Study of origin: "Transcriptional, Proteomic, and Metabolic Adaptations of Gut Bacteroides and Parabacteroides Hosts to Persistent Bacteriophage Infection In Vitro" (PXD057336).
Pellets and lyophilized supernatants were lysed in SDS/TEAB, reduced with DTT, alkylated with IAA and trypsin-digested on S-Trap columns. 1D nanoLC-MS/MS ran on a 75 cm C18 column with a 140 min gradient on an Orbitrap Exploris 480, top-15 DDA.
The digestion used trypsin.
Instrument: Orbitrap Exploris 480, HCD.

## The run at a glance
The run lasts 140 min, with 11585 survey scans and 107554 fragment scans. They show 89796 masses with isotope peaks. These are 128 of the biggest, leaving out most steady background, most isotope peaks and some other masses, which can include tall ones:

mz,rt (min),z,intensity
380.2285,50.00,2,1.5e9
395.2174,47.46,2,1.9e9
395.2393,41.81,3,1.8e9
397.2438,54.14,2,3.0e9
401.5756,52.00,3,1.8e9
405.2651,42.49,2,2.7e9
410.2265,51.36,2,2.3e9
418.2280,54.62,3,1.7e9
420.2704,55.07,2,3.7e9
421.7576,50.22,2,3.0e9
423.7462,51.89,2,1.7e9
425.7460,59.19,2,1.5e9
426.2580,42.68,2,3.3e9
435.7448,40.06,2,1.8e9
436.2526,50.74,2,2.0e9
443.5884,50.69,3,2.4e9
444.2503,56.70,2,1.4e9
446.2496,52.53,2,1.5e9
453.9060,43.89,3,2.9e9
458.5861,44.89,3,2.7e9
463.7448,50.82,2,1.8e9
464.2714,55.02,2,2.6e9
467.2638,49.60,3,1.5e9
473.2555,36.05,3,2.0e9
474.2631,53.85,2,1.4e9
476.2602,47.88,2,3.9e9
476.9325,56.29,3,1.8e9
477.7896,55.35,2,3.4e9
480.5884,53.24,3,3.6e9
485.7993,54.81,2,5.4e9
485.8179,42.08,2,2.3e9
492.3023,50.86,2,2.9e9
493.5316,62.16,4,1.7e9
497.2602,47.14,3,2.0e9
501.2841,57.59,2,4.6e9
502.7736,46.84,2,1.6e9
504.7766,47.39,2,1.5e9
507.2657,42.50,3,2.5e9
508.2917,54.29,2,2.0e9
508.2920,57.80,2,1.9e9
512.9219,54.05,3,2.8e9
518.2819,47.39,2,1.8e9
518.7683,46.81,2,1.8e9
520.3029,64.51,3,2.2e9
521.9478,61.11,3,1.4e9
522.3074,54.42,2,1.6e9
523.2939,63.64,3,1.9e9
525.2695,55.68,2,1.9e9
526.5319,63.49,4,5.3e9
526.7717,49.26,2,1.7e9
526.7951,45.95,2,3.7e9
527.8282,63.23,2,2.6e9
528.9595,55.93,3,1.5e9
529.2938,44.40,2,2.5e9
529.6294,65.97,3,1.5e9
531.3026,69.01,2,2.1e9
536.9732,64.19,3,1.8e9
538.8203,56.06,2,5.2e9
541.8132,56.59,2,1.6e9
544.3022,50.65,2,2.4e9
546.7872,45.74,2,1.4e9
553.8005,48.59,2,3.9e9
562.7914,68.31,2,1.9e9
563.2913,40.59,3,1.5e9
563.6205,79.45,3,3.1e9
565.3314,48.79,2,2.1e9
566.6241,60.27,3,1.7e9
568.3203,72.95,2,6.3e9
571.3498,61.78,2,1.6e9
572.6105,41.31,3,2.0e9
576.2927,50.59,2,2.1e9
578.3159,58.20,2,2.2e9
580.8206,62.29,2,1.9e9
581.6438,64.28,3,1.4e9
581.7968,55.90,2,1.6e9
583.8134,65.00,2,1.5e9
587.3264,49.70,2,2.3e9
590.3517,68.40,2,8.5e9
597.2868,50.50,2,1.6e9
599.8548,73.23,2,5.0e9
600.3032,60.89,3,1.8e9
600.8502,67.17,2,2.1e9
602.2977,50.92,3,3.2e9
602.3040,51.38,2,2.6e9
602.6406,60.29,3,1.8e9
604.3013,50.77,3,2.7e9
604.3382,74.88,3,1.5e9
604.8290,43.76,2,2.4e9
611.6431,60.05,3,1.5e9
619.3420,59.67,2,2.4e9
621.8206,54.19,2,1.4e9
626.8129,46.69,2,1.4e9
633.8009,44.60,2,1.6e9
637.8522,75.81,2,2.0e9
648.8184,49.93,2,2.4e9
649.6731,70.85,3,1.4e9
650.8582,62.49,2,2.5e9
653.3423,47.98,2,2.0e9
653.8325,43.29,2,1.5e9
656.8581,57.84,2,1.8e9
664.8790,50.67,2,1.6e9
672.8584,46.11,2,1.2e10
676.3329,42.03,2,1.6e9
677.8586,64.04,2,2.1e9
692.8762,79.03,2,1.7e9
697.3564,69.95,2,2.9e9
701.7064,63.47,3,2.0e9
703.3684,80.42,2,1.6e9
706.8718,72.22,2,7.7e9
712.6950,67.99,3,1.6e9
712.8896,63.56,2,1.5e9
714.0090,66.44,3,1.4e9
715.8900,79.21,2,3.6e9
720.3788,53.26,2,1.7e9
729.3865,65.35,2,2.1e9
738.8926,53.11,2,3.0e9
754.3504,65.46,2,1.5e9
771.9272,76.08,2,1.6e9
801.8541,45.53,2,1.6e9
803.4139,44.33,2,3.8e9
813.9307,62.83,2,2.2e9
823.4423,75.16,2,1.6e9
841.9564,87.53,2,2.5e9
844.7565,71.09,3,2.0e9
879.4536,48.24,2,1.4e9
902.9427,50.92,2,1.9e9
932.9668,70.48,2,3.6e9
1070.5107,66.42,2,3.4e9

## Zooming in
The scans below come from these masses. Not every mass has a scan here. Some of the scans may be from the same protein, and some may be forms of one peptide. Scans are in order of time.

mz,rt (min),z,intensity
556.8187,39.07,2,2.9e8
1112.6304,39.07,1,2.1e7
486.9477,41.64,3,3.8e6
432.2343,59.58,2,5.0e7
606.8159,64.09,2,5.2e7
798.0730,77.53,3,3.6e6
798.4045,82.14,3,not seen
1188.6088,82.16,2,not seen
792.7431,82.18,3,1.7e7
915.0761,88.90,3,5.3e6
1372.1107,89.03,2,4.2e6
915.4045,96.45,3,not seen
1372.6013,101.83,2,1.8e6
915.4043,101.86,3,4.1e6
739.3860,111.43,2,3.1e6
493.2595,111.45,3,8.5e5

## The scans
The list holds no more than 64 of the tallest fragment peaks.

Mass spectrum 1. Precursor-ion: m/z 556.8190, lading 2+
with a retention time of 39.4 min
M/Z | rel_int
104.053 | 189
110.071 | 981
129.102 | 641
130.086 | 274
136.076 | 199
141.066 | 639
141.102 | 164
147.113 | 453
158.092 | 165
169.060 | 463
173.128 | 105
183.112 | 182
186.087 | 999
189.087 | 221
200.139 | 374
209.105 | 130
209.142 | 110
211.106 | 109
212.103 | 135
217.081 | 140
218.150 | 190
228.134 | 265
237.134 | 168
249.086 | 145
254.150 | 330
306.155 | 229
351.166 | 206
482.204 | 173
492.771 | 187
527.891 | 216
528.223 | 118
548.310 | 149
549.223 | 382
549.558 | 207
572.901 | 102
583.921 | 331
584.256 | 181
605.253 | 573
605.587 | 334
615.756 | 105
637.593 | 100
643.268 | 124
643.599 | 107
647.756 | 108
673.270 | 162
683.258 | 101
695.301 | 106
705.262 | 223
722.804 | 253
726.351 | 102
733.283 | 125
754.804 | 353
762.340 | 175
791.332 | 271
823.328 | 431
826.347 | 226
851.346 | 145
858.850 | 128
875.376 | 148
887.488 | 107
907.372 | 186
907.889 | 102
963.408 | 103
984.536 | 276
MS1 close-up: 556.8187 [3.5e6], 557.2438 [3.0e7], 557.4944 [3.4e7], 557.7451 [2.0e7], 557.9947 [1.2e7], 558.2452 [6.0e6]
Peak assignments: 129.102 is y1-H2O, 130.086 is y1-NH3, 147.113 is y1, 492.771 is y9 2+, 548.310 is parent-NH3 2+, 887.488 is y8, 984.536 is y9
Leading candidate: KPEIAEANIK
Certainty: highly likely

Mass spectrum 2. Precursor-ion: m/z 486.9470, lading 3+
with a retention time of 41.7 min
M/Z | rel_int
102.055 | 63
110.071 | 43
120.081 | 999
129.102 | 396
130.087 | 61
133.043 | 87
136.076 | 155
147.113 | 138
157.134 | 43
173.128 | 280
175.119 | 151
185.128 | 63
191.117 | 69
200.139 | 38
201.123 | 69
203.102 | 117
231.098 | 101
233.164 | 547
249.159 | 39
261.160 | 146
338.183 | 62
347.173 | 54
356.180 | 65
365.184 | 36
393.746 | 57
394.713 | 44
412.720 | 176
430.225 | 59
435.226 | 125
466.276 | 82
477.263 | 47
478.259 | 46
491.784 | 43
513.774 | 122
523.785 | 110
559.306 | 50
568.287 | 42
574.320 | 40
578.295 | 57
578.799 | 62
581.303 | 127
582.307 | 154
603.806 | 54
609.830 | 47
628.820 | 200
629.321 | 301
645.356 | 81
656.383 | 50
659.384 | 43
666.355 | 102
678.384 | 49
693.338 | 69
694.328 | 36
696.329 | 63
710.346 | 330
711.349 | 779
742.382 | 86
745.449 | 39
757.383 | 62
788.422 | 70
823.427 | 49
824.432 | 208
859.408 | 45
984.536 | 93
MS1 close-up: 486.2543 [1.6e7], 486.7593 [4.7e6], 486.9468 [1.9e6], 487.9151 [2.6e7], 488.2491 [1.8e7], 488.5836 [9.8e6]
Peak assignments: 102.055 is imm. E, 120.081 is imm. F, 129.102 is y1-H2O, 130.087 is y1-NH3, 147.113 is y1, 191.117 is a2, 574.320 is y5, 645.356 is y6, 656.383 is y12 2+, 984.536 is y9
Leading candidate: FAKKPEIAEANIK
Certainty: highly likely

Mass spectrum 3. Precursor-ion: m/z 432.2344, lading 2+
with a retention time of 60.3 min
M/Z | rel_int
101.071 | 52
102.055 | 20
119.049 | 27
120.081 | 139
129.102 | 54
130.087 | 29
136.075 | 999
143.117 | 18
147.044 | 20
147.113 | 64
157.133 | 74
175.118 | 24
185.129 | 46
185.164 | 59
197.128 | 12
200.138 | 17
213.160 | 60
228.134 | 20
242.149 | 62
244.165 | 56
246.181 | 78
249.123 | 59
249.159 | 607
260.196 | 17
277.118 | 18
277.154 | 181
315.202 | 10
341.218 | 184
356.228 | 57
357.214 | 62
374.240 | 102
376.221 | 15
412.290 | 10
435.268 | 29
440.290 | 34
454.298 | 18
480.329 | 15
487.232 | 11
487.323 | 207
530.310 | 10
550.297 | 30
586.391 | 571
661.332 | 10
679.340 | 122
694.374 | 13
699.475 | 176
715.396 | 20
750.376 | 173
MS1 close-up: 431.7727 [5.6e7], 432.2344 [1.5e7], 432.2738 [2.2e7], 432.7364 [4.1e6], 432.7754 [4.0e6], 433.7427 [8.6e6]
Peak assignments: 102.055 is imm. E, 120.081 is imm. F, 157.133 is a2, 175.118 is y1, 185.129 is b2, 435.268 is y3, 550.297 is y4, 661.332 is y5-H2O, 679.340 is y5, 750.376 is y6
Leading candidate: IAEDFLR
Certainty: highly likely

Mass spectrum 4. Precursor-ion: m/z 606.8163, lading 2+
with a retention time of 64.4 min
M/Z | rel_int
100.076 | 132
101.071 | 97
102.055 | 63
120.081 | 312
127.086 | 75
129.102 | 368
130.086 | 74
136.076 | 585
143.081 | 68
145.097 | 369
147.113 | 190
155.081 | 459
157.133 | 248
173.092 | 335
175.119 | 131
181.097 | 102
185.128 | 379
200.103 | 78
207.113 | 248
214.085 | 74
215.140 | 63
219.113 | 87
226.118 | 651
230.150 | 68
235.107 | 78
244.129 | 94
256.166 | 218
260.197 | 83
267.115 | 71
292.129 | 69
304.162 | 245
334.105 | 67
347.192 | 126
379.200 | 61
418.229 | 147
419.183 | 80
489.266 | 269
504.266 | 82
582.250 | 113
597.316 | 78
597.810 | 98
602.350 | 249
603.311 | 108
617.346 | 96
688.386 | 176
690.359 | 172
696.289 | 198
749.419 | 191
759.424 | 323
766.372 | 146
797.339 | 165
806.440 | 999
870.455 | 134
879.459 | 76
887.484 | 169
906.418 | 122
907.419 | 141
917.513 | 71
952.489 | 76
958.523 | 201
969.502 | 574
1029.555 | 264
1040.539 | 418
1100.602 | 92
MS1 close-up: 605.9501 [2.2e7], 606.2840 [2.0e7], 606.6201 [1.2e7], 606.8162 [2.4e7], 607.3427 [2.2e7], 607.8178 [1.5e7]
Peak assignments: 102.055 is imm. E, 120.081 is imm. F, 129.102 is y1-H2O, 130.086 is y1-NH3, 136.076 is imm. Y, 143.081 is int AA, 145.097 is a2, 147.113 is y1, 155.081 is b2-H2O, 157.133 is int IA-CO, 173.092 is b2, 185.128 is int IA, 207.113 is int AY-CO, 226.118 is b3-H2O, 235.107 is int AY, 244.129 is b3, 256.166 is int IAA, 292.129 is int AYG, 347.192 is y3, 418.229 is y4, 489.266 is y5, 597.810 is parent-H2O 2+, 602.350 is y6, 749.419 is y7, 806.440 is y8, 969.502 is y9, 1040.539 is y10
Leading candidate: ATAYGFIAAAEK
Certainty: almost certain

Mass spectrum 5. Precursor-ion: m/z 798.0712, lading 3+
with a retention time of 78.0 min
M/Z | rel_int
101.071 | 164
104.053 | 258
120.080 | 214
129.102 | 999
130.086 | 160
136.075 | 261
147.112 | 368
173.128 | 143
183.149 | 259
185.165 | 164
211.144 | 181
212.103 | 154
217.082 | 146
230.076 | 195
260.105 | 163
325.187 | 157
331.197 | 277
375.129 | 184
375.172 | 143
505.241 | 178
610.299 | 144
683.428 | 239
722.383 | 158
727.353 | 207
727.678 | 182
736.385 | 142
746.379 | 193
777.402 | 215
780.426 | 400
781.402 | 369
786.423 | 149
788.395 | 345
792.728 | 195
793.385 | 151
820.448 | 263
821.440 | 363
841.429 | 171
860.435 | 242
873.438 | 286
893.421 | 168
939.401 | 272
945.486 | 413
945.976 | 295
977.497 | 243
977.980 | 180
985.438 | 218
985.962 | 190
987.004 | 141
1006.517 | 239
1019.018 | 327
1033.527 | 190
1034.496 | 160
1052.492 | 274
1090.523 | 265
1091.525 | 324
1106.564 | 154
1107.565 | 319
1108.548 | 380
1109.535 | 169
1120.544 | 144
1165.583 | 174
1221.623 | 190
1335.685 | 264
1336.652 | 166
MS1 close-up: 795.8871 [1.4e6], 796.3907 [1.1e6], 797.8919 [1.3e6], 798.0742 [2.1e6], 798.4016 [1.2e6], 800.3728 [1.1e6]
Peak assignments: 101.071 is imm. Q, 104.053 is imm. M, 129.102 is y1-H2O, 130.086 is y1-NH3, 136.075 is imm. Y, 147.112 is y1, 183.149 is a2, 211.144 is b2, 212.103 is y3 2+, 325.187 is b3, 610.299 is y10-NH3 2+, 788.395 is y13 2+, 945.976 is y16-CH4SO 2+, 977.980 is y16 2+, 1090.523 is y9-H2O, 1091.525 is y18 2+, 1108.548 is y9
Leading candidate: LPNLDTYPEIKPQYVTPEM[+15.9949]K
Certainty: highly likely

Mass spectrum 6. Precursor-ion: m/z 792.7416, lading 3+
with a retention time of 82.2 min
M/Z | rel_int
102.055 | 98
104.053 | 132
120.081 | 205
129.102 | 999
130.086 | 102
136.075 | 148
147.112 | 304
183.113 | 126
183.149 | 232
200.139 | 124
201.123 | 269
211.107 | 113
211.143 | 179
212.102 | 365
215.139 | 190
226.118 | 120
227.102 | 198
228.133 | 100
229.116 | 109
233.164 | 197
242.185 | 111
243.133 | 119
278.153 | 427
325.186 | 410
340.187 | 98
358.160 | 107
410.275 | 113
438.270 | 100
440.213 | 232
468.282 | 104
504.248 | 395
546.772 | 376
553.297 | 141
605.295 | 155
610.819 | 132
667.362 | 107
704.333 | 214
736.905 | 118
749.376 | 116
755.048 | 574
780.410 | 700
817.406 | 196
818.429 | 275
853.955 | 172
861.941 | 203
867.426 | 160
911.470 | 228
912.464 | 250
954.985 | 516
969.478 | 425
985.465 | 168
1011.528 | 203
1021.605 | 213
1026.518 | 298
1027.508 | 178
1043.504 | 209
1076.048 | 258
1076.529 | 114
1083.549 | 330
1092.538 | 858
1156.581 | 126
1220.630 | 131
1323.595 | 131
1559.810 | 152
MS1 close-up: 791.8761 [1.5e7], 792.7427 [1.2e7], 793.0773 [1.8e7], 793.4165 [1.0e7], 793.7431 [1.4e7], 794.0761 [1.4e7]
Compared with scan 5, the neutral mass is about 15.99 Da lighter. Shared peaks include scan 5's b2, b3 and y1. Moved by the same mass, divided by the ion's charge: that scan's y9 to 1092.538, y13 2+ to 780.410, y18 2+ to 1083.549.
Peak assignments: 102.055 is imm. E, 104.053 is imm. M, 129.102 is y1-H2O, 130.086 is y1-NH3, 136.075 is imm. Y, 147.112 is y1, 183.113 is int VT-H2O, 183.149 is a2, 200.139 is int NL-CO, 201.123 is int VT, 211.143 is b2, 212.102 is int PN, 215.139 is int EI-CO, 226.118 is int PQ, 227.102 is int PE, 228.133 is int NL, 229.116 is int LD, 242.185 is int IK, 243.133 is int EI, 278.153 is y2, 325.186 is b3, 340.187 is int PEI, 410.275 is a4, 438.270 is b4, 440.213 is int PNLD, 468.282 is int PEIK, 504.248 is y4, 546.772 is y9 2+, 553.297 is b5, 605.295 is y5, 610.819 is y10 2+, 667.362 is y11 2+, 755.048 is y19 3+, 780.410 is y13 2+, 817.406 is b7, 861.941 is y14 2+, 867.426 is y7, 912.464 is y15 2+, 1026.518 is y17 2+, 1043.504 is b9, 1083.549 is y18 2+, 1092.538 is y9, 1156.581 is b10, 1220.630 is y10, 1559.810 is y13
Leading candidate: LPNLDTYPEIKPQYVTPEMK
Certainty: almost certain

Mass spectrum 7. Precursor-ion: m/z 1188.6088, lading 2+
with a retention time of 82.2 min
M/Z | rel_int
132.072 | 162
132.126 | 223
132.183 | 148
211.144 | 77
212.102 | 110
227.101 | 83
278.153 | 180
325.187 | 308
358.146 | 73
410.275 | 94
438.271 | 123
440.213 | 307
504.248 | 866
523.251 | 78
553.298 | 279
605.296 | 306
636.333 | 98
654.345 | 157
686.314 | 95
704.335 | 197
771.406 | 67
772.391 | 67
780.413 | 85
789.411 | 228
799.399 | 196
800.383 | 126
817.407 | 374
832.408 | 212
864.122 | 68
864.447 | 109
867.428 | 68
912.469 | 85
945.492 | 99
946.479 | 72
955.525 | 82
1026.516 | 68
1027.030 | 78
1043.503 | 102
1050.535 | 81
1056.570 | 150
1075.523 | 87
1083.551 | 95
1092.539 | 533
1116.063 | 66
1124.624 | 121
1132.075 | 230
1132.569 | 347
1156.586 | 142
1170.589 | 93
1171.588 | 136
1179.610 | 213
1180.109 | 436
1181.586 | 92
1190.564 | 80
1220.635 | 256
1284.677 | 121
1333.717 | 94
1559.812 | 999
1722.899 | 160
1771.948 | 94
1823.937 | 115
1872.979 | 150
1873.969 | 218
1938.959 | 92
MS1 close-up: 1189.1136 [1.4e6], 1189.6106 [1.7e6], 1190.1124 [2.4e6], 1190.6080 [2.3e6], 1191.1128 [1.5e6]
The same neutral mass as scan 6, in a different charge state and at about the same time. The peaks in common include that scan's y7, y9, y10, y13, y13 2+, y15 2+, y17 2+ and y18 2+.
Peak assignments: 211.144 is b2, 212.102 is int PN, 227.101 is int PE, 278.153 is y2, 325.187 is b3, 410.275 is a4, 438.271 is b4, 440.213 is int PNLD, 504.248 is y4, 553.298 is b5, 605.296 is y5, 636.333 is b6-H2O, 654.345 is b6, 771.406 is y13-H2O 2+, 780.413 is y13 2+, 789.411 is a7, 799.399 is b7-H2O, 800.383 is b7-NH3, 817.407 is b7, 867.428 is y7, 912.469 is y15 2+, 1026.516 is y17 2+, 1043.503 is b9, 1083.551 is y18 2+, 1092.539 is y9, 1132.075 is y19 2+, 1132.569 is y19 2+ M+1, 1156.586 is b10, 1179.610 is parent-H2O 2+, 1180.109 is parent-H2O 2+ M+1, 1220.635 is y10, 1284.677 is b11, 1333.717 is y11, 1559.812 is y13, 1823.937 is y15, 1872.979 is b16, 1873.969 is b16 M+1, 1938.959 is y16
Leading candidate: LPNLDTYPEIKPQYVTPEMK
Certainty: almost certain

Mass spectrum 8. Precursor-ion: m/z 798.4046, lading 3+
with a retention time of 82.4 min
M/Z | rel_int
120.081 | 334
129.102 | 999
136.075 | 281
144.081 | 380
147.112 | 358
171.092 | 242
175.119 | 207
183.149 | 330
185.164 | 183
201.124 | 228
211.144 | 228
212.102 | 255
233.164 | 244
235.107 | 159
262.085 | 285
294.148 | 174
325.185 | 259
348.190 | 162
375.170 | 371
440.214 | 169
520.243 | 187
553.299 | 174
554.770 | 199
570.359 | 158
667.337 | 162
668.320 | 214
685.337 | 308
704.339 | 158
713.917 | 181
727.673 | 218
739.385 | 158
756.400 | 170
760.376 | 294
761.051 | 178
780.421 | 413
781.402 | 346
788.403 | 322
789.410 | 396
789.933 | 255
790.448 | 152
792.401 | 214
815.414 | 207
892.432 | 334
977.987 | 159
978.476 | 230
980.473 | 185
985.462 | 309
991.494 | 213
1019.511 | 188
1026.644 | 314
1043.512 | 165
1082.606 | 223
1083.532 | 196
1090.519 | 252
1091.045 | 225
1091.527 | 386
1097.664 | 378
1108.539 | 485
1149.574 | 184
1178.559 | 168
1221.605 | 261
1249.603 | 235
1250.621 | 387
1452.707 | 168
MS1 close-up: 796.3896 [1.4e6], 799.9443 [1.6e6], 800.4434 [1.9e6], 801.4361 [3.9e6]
Peak assignments: 129.102 is y1-H2O, 136.075 is imm. Y, 147.112 is y1, 183.149 is a2, 211.144 is b2, 212.102 is y3 2+, 294.148 is y2, 325.185 is b3, 440.214 is int PNLD, 520.243 is y4, 553.299 is b5, 554.770 is y9 2+, 760.376 is y19 3+, 788.403 is y13 2+, 792.401 is parent-NH3 3+, 977.987 is y16 2+, 1043.512 is b9, 1090.519 is y9-H2O, 1091.527 is y18 2+, 1108.539 is y9
Leading candidate: LPNLDTYPEIKPQYVTPEM[+15.9949]K as its M+1 isotope
Certainty: almost certain

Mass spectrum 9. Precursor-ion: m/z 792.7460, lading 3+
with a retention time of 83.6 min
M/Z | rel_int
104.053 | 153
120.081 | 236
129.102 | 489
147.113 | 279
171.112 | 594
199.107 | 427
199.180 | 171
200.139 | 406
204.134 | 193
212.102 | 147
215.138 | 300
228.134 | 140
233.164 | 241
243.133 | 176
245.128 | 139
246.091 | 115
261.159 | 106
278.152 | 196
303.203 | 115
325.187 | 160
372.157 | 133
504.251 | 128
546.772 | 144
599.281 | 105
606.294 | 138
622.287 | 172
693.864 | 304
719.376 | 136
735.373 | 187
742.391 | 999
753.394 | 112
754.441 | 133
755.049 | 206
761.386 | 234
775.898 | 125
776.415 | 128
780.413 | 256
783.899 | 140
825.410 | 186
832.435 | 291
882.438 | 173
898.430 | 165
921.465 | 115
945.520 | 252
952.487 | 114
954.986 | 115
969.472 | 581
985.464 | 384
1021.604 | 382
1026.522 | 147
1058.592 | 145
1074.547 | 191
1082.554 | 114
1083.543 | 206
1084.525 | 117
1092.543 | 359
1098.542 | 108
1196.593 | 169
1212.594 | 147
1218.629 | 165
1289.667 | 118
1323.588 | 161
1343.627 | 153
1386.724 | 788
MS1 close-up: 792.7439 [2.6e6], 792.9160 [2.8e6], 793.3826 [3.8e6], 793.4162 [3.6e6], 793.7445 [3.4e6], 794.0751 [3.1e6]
Same neutral mass as scan 7, at another charge. Recurring here: scan 7's b3, y2, y4, y9, y13 2+, y17 2+ and y18 2+.
Peak assignments: 104.053 is imm. M, 129.102 is y1-H2O, 147.113 is y1, 278.152 is y2, 325.187 is b3, 504.251 is y4, 546.772 is y9 2+, 755.049 is y19 3+, 780.413 is y13 2+, 1026.522 is y17 2+, 1083.543 is y18 2+, 1092.543 is y9
Leading candidate: LPNLDTYPEIKPQYVTPEMK
Certainty: highly likely
Probable second peptide in the scan: EIM[+15.9949]NLSYLAEQMK (2+), giving 243.133 is b2, 606.294 is y5, 719.376 is y6, 882.438 is y7, 969.472 is y8, 1082.554 is y9, 1196.593 is y10, 1343.627 is y11

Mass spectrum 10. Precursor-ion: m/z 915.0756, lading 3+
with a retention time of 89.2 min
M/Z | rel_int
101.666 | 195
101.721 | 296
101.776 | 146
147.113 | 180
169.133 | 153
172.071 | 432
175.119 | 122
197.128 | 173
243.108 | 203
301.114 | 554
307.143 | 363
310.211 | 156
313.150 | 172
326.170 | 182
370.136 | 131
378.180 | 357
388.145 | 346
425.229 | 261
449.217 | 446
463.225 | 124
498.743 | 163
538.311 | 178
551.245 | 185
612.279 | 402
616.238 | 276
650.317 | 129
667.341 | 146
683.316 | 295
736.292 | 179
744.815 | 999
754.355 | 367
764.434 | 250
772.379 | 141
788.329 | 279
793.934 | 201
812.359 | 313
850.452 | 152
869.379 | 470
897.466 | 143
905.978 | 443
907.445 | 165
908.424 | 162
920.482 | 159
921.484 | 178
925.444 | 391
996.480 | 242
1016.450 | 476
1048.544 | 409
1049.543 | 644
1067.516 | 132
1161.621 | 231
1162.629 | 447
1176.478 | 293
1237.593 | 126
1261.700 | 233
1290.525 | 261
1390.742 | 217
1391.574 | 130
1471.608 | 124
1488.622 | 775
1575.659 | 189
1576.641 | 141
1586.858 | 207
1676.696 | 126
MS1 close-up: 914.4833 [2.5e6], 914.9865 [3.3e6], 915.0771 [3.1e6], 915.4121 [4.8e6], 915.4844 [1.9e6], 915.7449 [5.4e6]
Peak assignments: 147.113 is y1, 169.133 is int PV-CO, 172.071 is b2, 197.128 is int PV, 301.114 is b3, 307.143 is y2, 310.211 is int PVI, 313.150 is int PTN, 370.136 is b4-H2O, 378.180 is y3, 388.145 is b4, 449.217 is y4, 612.279 is y5, 616.238 is b6, 683.316 is y6, 744.815 is y13 2+, 754.355 is y7, 788.329 is y14 2+, 812.359 is b8, 869.379 is y8, 908.424 is b9-NH3, 925.444 is b9, 996.480 is b10, 1016.450 is y9, 1067.516 is b11, 1176.478 is y10, 1237.593 is b13-H2O, 1290.525 is y11, 1391.574 is y12, 1471.608 is y13-NH3, 1488.622 is y13, 1575.659 is y14, 1676.696 is y15
Leading candidate: NGESPMPVIAATSPTNC[+57.0215]FDAAYAAC[+57.0215]K
Certainty: almost certain
Probable second peptide in the scan: QNPVEVIGAGDIGAGVGFK (2+), giving 243.108 is b2, 667.341 is b6, 920.482 is y10, 1048.544 is y12, 1161.621 is y13

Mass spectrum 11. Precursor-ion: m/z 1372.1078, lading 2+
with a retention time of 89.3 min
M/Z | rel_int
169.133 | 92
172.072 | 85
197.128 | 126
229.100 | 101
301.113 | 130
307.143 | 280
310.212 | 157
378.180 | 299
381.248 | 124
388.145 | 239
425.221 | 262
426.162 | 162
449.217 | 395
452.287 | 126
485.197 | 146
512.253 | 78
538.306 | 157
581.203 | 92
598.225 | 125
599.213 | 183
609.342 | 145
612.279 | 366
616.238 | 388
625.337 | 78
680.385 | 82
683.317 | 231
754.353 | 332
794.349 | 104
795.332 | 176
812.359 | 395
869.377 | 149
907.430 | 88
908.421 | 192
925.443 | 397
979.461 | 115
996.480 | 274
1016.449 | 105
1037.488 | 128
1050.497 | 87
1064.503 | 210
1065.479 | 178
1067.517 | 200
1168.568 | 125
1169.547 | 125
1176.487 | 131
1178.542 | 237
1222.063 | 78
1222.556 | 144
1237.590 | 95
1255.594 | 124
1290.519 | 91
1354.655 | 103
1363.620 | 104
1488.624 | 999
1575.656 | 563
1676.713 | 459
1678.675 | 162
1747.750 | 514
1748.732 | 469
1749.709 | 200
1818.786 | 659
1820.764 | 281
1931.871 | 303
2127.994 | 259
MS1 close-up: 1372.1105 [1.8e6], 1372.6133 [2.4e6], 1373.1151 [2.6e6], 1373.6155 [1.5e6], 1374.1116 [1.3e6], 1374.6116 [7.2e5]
Same neutral mass as scan 10, in a different charge state and at about the same time. The peaks in common include scan 10's y7, y8, y9, y10, y11, y13, y14 and y15.
Peak assignments: 169.133 is int PV-CO, 172.072 is b2, 197.128 is int PV, 229.100 is int PM, 301.113 is b3, 307.143 is y2, 310.212 is int PVI, 378.180 is y3, 381.248 is int PVIA, 388.145 is b4, 425.221 is int PMPV, 449.217 is y4, 452.287 is int PVIAA, 485.197 is b5, 538.306 is int PMPVI, 598.225 is b6-H2O, 599.213 is b6-NH3, 609.342 is int PMPVIA, 612.279 is y5, 616.238 is b6, 683.317 is y6, 754.353 is y7, 794.349 is b8-H2O, 795.332 is b8-NH3, 812.359 is b8, 869.377 is y8, 907.430 is b9-H2O, 908.421 is b9-NH3, 925.443 is b9, 979.461 is b10-NH3, 996.480 is b10, 1016.449 is y9, 1050.497 is b11-NH3, 1064.503 is y20 2+, 1067.517 is b11, 1168.568 is b12, 1176.487 is y10, 1178.542 is y22 2+, 1222.063 is y23 2+, 1222.556 is y23 2+ M+1, 1237.590 is b13-H2O, 1255.594 is b13, 1290.519 is y11, 1488.624 is y13, 1575.656 is y14, 1676.713 is y15, 1747.750 is y16, 1818.786 is y17, 1931.871 is y18, 2127.994 is y20
Leading candidate: NGESPMPVIAATSPTNC[+57.0215]FDAAYAAC[+57.0215]K
Certainty: almost certain

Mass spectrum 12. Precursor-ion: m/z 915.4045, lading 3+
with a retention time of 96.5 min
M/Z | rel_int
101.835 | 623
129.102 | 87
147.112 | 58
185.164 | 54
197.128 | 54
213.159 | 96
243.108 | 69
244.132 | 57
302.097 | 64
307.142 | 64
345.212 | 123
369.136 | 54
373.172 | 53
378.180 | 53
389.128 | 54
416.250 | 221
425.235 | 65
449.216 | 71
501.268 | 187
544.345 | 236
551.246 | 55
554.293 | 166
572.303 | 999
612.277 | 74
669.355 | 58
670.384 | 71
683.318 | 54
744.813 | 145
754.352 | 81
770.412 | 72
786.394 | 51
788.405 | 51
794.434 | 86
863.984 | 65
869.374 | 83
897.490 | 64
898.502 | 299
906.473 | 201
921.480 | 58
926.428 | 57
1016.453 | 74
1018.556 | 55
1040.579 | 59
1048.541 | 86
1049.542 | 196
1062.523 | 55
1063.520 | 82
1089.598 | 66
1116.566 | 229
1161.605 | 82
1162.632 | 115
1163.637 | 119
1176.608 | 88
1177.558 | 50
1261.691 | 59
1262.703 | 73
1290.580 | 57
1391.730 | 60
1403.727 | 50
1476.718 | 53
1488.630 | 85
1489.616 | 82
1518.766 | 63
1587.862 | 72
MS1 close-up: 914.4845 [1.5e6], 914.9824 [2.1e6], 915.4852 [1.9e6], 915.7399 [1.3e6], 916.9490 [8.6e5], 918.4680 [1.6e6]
Against scan 10, the neutral mass is about 0.99 Da heavier. Shared peaks include scan 10's y4, y5, y6, y7, y8, y9, y13 and y13 2+. Moved by the same mass: that scan's b3 to 302.097, b4 to 389.128, b9 to 926.428.
Peak assignments: 129.102 is y1-H2O, 147.112 is y1, 302.097 is b3, 307.142 is y2, 378.180 is y3, 389.128 is b4, 449.216 is y4, 612.277 is y5, 683.318 is y6, 744.813 is y13 2+, 754.352 is y7, 869.374 is y8, 926.428 is b9, 1016.453 is y9, 1488.630 is y13
Leading candidate: N[+0.9840]GESPMPVIAATSPTNC[+57.0215]FDAAYAAC[+57.0215]K
Certainty: highly likely

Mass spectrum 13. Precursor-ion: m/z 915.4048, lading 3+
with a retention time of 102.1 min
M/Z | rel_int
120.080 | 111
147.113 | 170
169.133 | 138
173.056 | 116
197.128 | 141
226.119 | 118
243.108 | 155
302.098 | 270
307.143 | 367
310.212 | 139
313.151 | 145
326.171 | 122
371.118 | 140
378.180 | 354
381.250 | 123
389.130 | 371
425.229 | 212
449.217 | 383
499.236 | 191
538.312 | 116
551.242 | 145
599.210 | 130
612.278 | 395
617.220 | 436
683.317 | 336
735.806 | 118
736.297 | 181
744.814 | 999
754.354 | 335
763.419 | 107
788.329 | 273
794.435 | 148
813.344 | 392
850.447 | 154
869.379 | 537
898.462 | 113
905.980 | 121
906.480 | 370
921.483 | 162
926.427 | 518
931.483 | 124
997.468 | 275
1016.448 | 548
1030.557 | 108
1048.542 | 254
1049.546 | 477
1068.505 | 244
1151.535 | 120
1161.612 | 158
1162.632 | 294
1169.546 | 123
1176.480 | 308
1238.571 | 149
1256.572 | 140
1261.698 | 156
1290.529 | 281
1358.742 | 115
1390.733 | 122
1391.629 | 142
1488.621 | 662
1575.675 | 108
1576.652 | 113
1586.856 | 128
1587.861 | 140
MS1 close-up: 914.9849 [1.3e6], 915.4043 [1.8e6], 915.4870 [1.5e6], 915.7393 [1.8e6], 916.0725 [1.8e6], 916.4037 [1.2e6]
The same precursor as scan 12, but 6 min later. Shared peaks include that scan's y4, y5, y6, y7, y8, y9, y13 and y13 2+.
Peak assignments: 120.080 is imm. F, 147.113 is y1, 169.133 is int PV-CO, 173.056 is b2, 197.128 is int PV, 302.098 is b3, 307.143 is y2, 310.212 is int PVI, 313.151 is int PTN, 371.118 is b4-H2O, 378.180 is y3, 381.250 is int PVIA, 389.130 is b4, 449.217 is y4, 599.210 is b6-H2O, 612.278 is y5, 617.220 is b6, 683.317 is y6, 735.806 is y13-H2O 2+, 736.297 is y13-NH3 2+, 744.814 is y13 2+, 754.354 is y7, 788.329 is y14 2+, 813.344 is b8, 869.379 is y8, 926.427 is b9, 997.468 is b10, 1016.448 is y9, 1068.505 is b11, 1151.535 is b12-H2O, 1169.546 is b12, 1176.480 is y10, 1238.571 is b13-H2O, 1256.572 is b13, 1290.529 is y11, 1488.621 is y13
Leading candidate: N[+0.9840]GESPMPVIAATSPTNC[+57.0215]FDAAYAAC[+57.0215]K
Certainty: almost certain

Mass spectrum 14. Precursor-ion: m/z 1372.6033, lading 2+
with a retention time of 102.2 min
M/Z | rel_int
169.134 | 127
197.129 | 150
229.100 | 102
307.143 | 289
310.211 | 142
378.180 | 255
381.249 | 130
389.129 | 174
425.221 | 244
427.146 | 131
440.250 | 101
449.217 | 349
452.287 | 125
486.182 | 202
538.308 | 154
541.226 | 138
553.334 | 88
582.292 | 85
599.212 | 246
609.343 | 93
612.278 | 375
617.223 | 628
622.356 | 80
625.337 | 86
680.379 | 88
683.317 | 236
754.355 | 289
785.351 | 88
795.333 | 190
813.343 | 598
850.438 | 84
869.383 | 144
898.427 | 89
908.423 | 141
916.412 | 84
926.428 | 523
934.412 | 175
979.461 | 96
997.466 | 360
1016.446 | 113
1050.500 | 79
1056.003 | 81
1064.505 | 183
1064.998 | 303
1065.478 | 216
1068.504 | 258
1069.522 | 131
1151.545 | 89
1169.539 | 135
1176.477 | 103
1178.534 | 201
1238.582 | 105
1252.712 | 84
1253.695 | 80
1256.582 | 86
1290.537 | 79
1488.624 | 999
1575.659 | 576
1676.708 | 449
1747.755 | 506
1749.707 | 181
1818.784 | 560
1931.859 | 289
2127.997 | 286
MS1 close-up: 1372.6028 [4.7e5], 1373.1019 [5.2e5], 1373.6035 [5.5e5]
Same neutral mass as scan 12, at another charge, but 6 min later. Shared peaks include that scan's y3, y4, y5, y6, y7, y8, y9 and y13.
Peak assignments: 169.134 is int PV-CO, 197.129 is int PV, 229.100 is int PM, 307.143 is y2, 310.211 is int PVI, 378.180 is y3, 381.249 is int PVIA, 389.129 is b4, 425.221 is int PMPV, 449.217 is y4, 452.287 is int PVIAA, 486.182 is b5, 538.308 is int PMPVI, 553.334 is int PVIAAT, 599.212 is b6-H2O, 609.343 is int PMPVIA, 612.278 is y5, 617.223 is b6, 683.317 is y6, 754.355 is y7, 785.351 is a8, 795.333 is b8-H2O, 813.343 is b8, 869.383 is y8, 908.423 is b9-H2O, 926.428 is b9, 979.461 is b10-H2O, 997.466 is b10, 1016.446 is y9, 1050.500 is b11-H2O, 1064.505 is y20 2+, 1064.998 is y20 2+ M+1, 1068.504 is b11, 1151.545 is b12-H2O, 1169.539 is b12, 1176.477 is y10, 1178.534 is y22 2+, 1238.582 is b13-H2O, 1256.582 is b13, 1290.537 is y11, 1488.624 is y13, 1575.659 is y14, 1676.708 is y15, 1747.755 is y16, 1818.784 is y17, 1931.859 is y18, 2127.997 is y20
Leading candidate: N[+0.9840]GESPMPVIAATSPTNC[+57.0215]FDAAYAAC[+57.0215]K
Certainty: almost certain

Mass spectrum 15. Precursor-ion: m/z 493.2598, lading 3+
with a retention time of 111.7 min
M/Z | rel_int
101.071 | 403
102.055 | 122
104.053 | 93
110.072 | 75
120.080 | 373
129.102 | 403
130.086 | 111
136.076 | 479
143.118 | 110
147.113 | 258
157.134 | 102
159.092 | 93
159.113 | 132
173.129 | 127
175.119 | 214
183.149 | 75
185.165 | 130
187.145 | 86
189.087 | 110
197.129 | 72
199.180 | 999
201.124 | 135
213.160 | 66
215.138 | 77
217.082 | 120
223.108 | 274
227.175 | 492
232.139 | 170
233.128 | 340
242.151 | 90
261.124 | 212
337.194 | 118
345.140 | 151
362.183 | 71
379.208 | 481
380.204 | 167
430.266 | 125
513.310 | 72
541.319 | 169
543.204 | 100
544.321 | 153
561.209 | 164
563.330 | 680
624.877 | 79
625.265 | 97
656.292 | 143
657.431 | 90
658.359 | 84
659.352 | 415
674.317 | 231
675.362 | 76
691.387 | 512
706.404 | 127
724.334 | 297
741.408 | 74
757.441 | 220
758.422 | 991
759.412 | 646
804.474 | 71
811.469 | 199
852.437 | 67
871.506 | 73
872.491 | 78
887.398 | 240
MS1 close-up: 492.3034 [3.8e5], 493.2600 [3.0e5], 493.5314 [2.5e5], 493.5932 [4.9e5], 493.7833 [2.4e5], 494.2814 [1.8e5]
Peak assignments: 101.071 is imm. Q, 102.055 is imm. E, 120.080 is imm. F, 175.119 is y1, 189.087 is a2, 217.082 is b2, 232.139 is y2, 345.140 is b3, 362.183 is y3-NH3, 379.208 is y3, 543.204 is b5-H2O, 561.209 is b5, 563.330 is y5, 656.292 is b6-H2O, 691.387 is y6, 804.474 is y7
Leading candidate: SEQTDLLQALFGR
Certainty: almost certain

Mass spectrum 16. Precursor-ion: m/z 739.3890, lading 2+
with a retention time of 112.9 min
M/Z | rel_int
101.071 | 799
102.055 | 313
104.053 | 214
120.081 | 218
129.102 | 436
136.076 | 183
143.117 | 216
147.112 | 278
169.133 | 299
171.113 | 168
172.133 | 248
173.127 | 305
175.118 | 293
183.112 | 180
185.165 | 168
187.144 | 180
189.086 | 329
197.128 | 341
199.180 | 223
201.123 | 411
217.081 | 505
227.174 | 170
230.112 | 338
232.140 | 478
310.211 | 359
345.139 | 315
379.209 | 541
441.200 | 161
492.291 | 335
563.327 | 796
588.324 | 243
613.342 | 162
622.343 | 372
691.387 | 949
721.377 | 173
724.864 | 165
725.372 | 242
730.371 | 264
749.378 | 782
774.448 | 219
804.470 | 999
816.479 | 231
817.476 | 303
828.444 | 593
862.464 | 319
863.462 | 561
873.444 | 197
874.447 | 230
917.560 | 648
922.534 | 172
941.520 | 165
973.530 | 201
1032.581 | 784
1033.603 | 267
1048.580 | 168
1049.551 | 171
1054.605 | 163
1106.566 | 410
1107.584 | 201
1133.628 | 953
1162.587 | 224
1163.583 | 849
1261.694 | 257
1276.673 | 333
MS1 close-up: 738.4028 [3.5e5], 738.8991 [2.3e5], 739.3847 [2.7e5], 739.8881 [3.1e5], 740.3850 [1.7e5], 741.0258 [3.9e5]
The same neutral mass as scan 15, in a different charge state. The peaks in common include scan 15's b2, b3, y1, y2, y3, y5, y6 and y7.
Peak assignments: 101.071 is imm. Q, 102.055 is imm. E, 120.081 is imm. F, 175.118 is y1, 189.086 is a2, 217.081 is b2, 232.140 is y2, 345.139 is b3, 379.209 is y3, 492.291 is y4, 563.327 is y5, 622.343 is y11-H2O 2+, 691.387 is y6, 730.371 is parent-H2O 2+, 804.470 is y7, 917.560 is y8, 1032.581 is y9, 1133.628 is y10, 1261.694 is y11
Leading candidate: SEQTDLLQALFGR
Certainty: almost certain

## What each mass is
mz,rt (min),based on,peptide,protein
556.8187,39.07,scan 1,KPEIAEANIK,"2-oxoacid:acceptor oxidoreductase, alpha subunit (A0A139L265)"
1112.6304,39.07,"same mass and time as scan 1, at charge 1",KPEIAEANIK,"2-oxoacid:acceptor oxidoreductase, alpha subunit (A0A139L265)"
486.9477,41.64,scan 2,FAKKPEIAEANIK,"2-oxoacid:acceptor oxidoreductase, alpha subunit (A0A139L265)"
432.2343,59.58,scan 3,IAEDFLR,"2-oxoacid:acceptor oxidoreductase, alpha subunit (A0A139L265)"
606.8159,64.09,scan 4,ATAYGFIAAAEK,"2-oxoacid:acceptor oxidoreductase, alpha subunit (A0A139L265)"
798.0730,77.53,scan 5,LPNLDTYPEIKPQYVTPEM[+15.9949]K,"2-oxoacid:acceptor oxidoreductase, alpha subunit (A0A139L265)"
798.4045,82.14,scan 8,LPNLDTYPEIKPQYVTPEM[+15.9949]K as its M+1 isotope,"2-oxoacid:acceptor oxidoreductase, alpha subunit (A0A139L265)"
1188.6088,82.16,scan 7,LPNLDTYPEIKPQYVTPEMK,"2-oxoacid:acceptor oxidoreductase, alpha subunit (A0A139L265)"
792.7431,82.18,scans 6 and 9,LPNLDTYPEIKPQYVTPEMK,"2-oxoacid:acceptor oxidoreductase, alpha subunit (A0A139L265)"
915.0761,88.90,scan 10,NGESPMPVIAATSPTNC[+57.0215]FDAAYAAC[+57.0215]K,"2-oxoacid:acceptor oxidoreductase, alpha subunit (A0A139L265)"
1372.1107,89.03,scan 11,NGESPMPVIAATSPTNC[+57.0215]FDAAYAAC[+57.0215]K,"2-oxoacid:acceptor oxidoreductase, alpha subunit (A0A139L265)"
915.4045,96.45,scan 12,N[+0.9840]GESPMPVIAATSPTNC[+57.0215]FDAAYAAC[+57.0215]K,"2-oxoacid:acceptor oxidoreductase, alpha subunit (A0A139L265)"
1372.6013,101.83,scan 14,N[+0.9840]GESPMPVIAATSPTNC[+57.0215]FDAAYAAC[+57.0215]K,"2-oxoacid:acceptor oxidoreductase, alpha subunit (A0A139L265)"
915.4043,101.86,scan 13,N[+0.9840]GESPMPVIAATSPTNC[+57.0215]FDAAYAAC[+57.0215]K,"2-oxoacid:acceptor oxidoreductase, alpha subunit (A0A139L265)"
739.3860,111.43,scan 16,SEQTDLLQALFGR,"2-oxoacid:acceptor oxidoreductase, alpha subunit (A0A139L265)"
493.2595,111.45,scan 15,SEQTDLLQALFGR,"2-oxoacid:acceptor oxidoreductase, alpha subunit (A0A139L265)"

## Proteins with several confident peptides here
- Scans 1, 2, 3, 4, 5, 6, 7, 8, 9, 10, 11, 12, 13, 14, 15 and 16: 7 peptides of 2-oxoacid:acceptor oxidoreductase, alpha subunit (HMPREF2531_03679, A0A139L265, Bacteroides intestinalis). These scans cover residues 183-189, 192-204, 244-255, 354-392 and 418-437 of its 615 residues.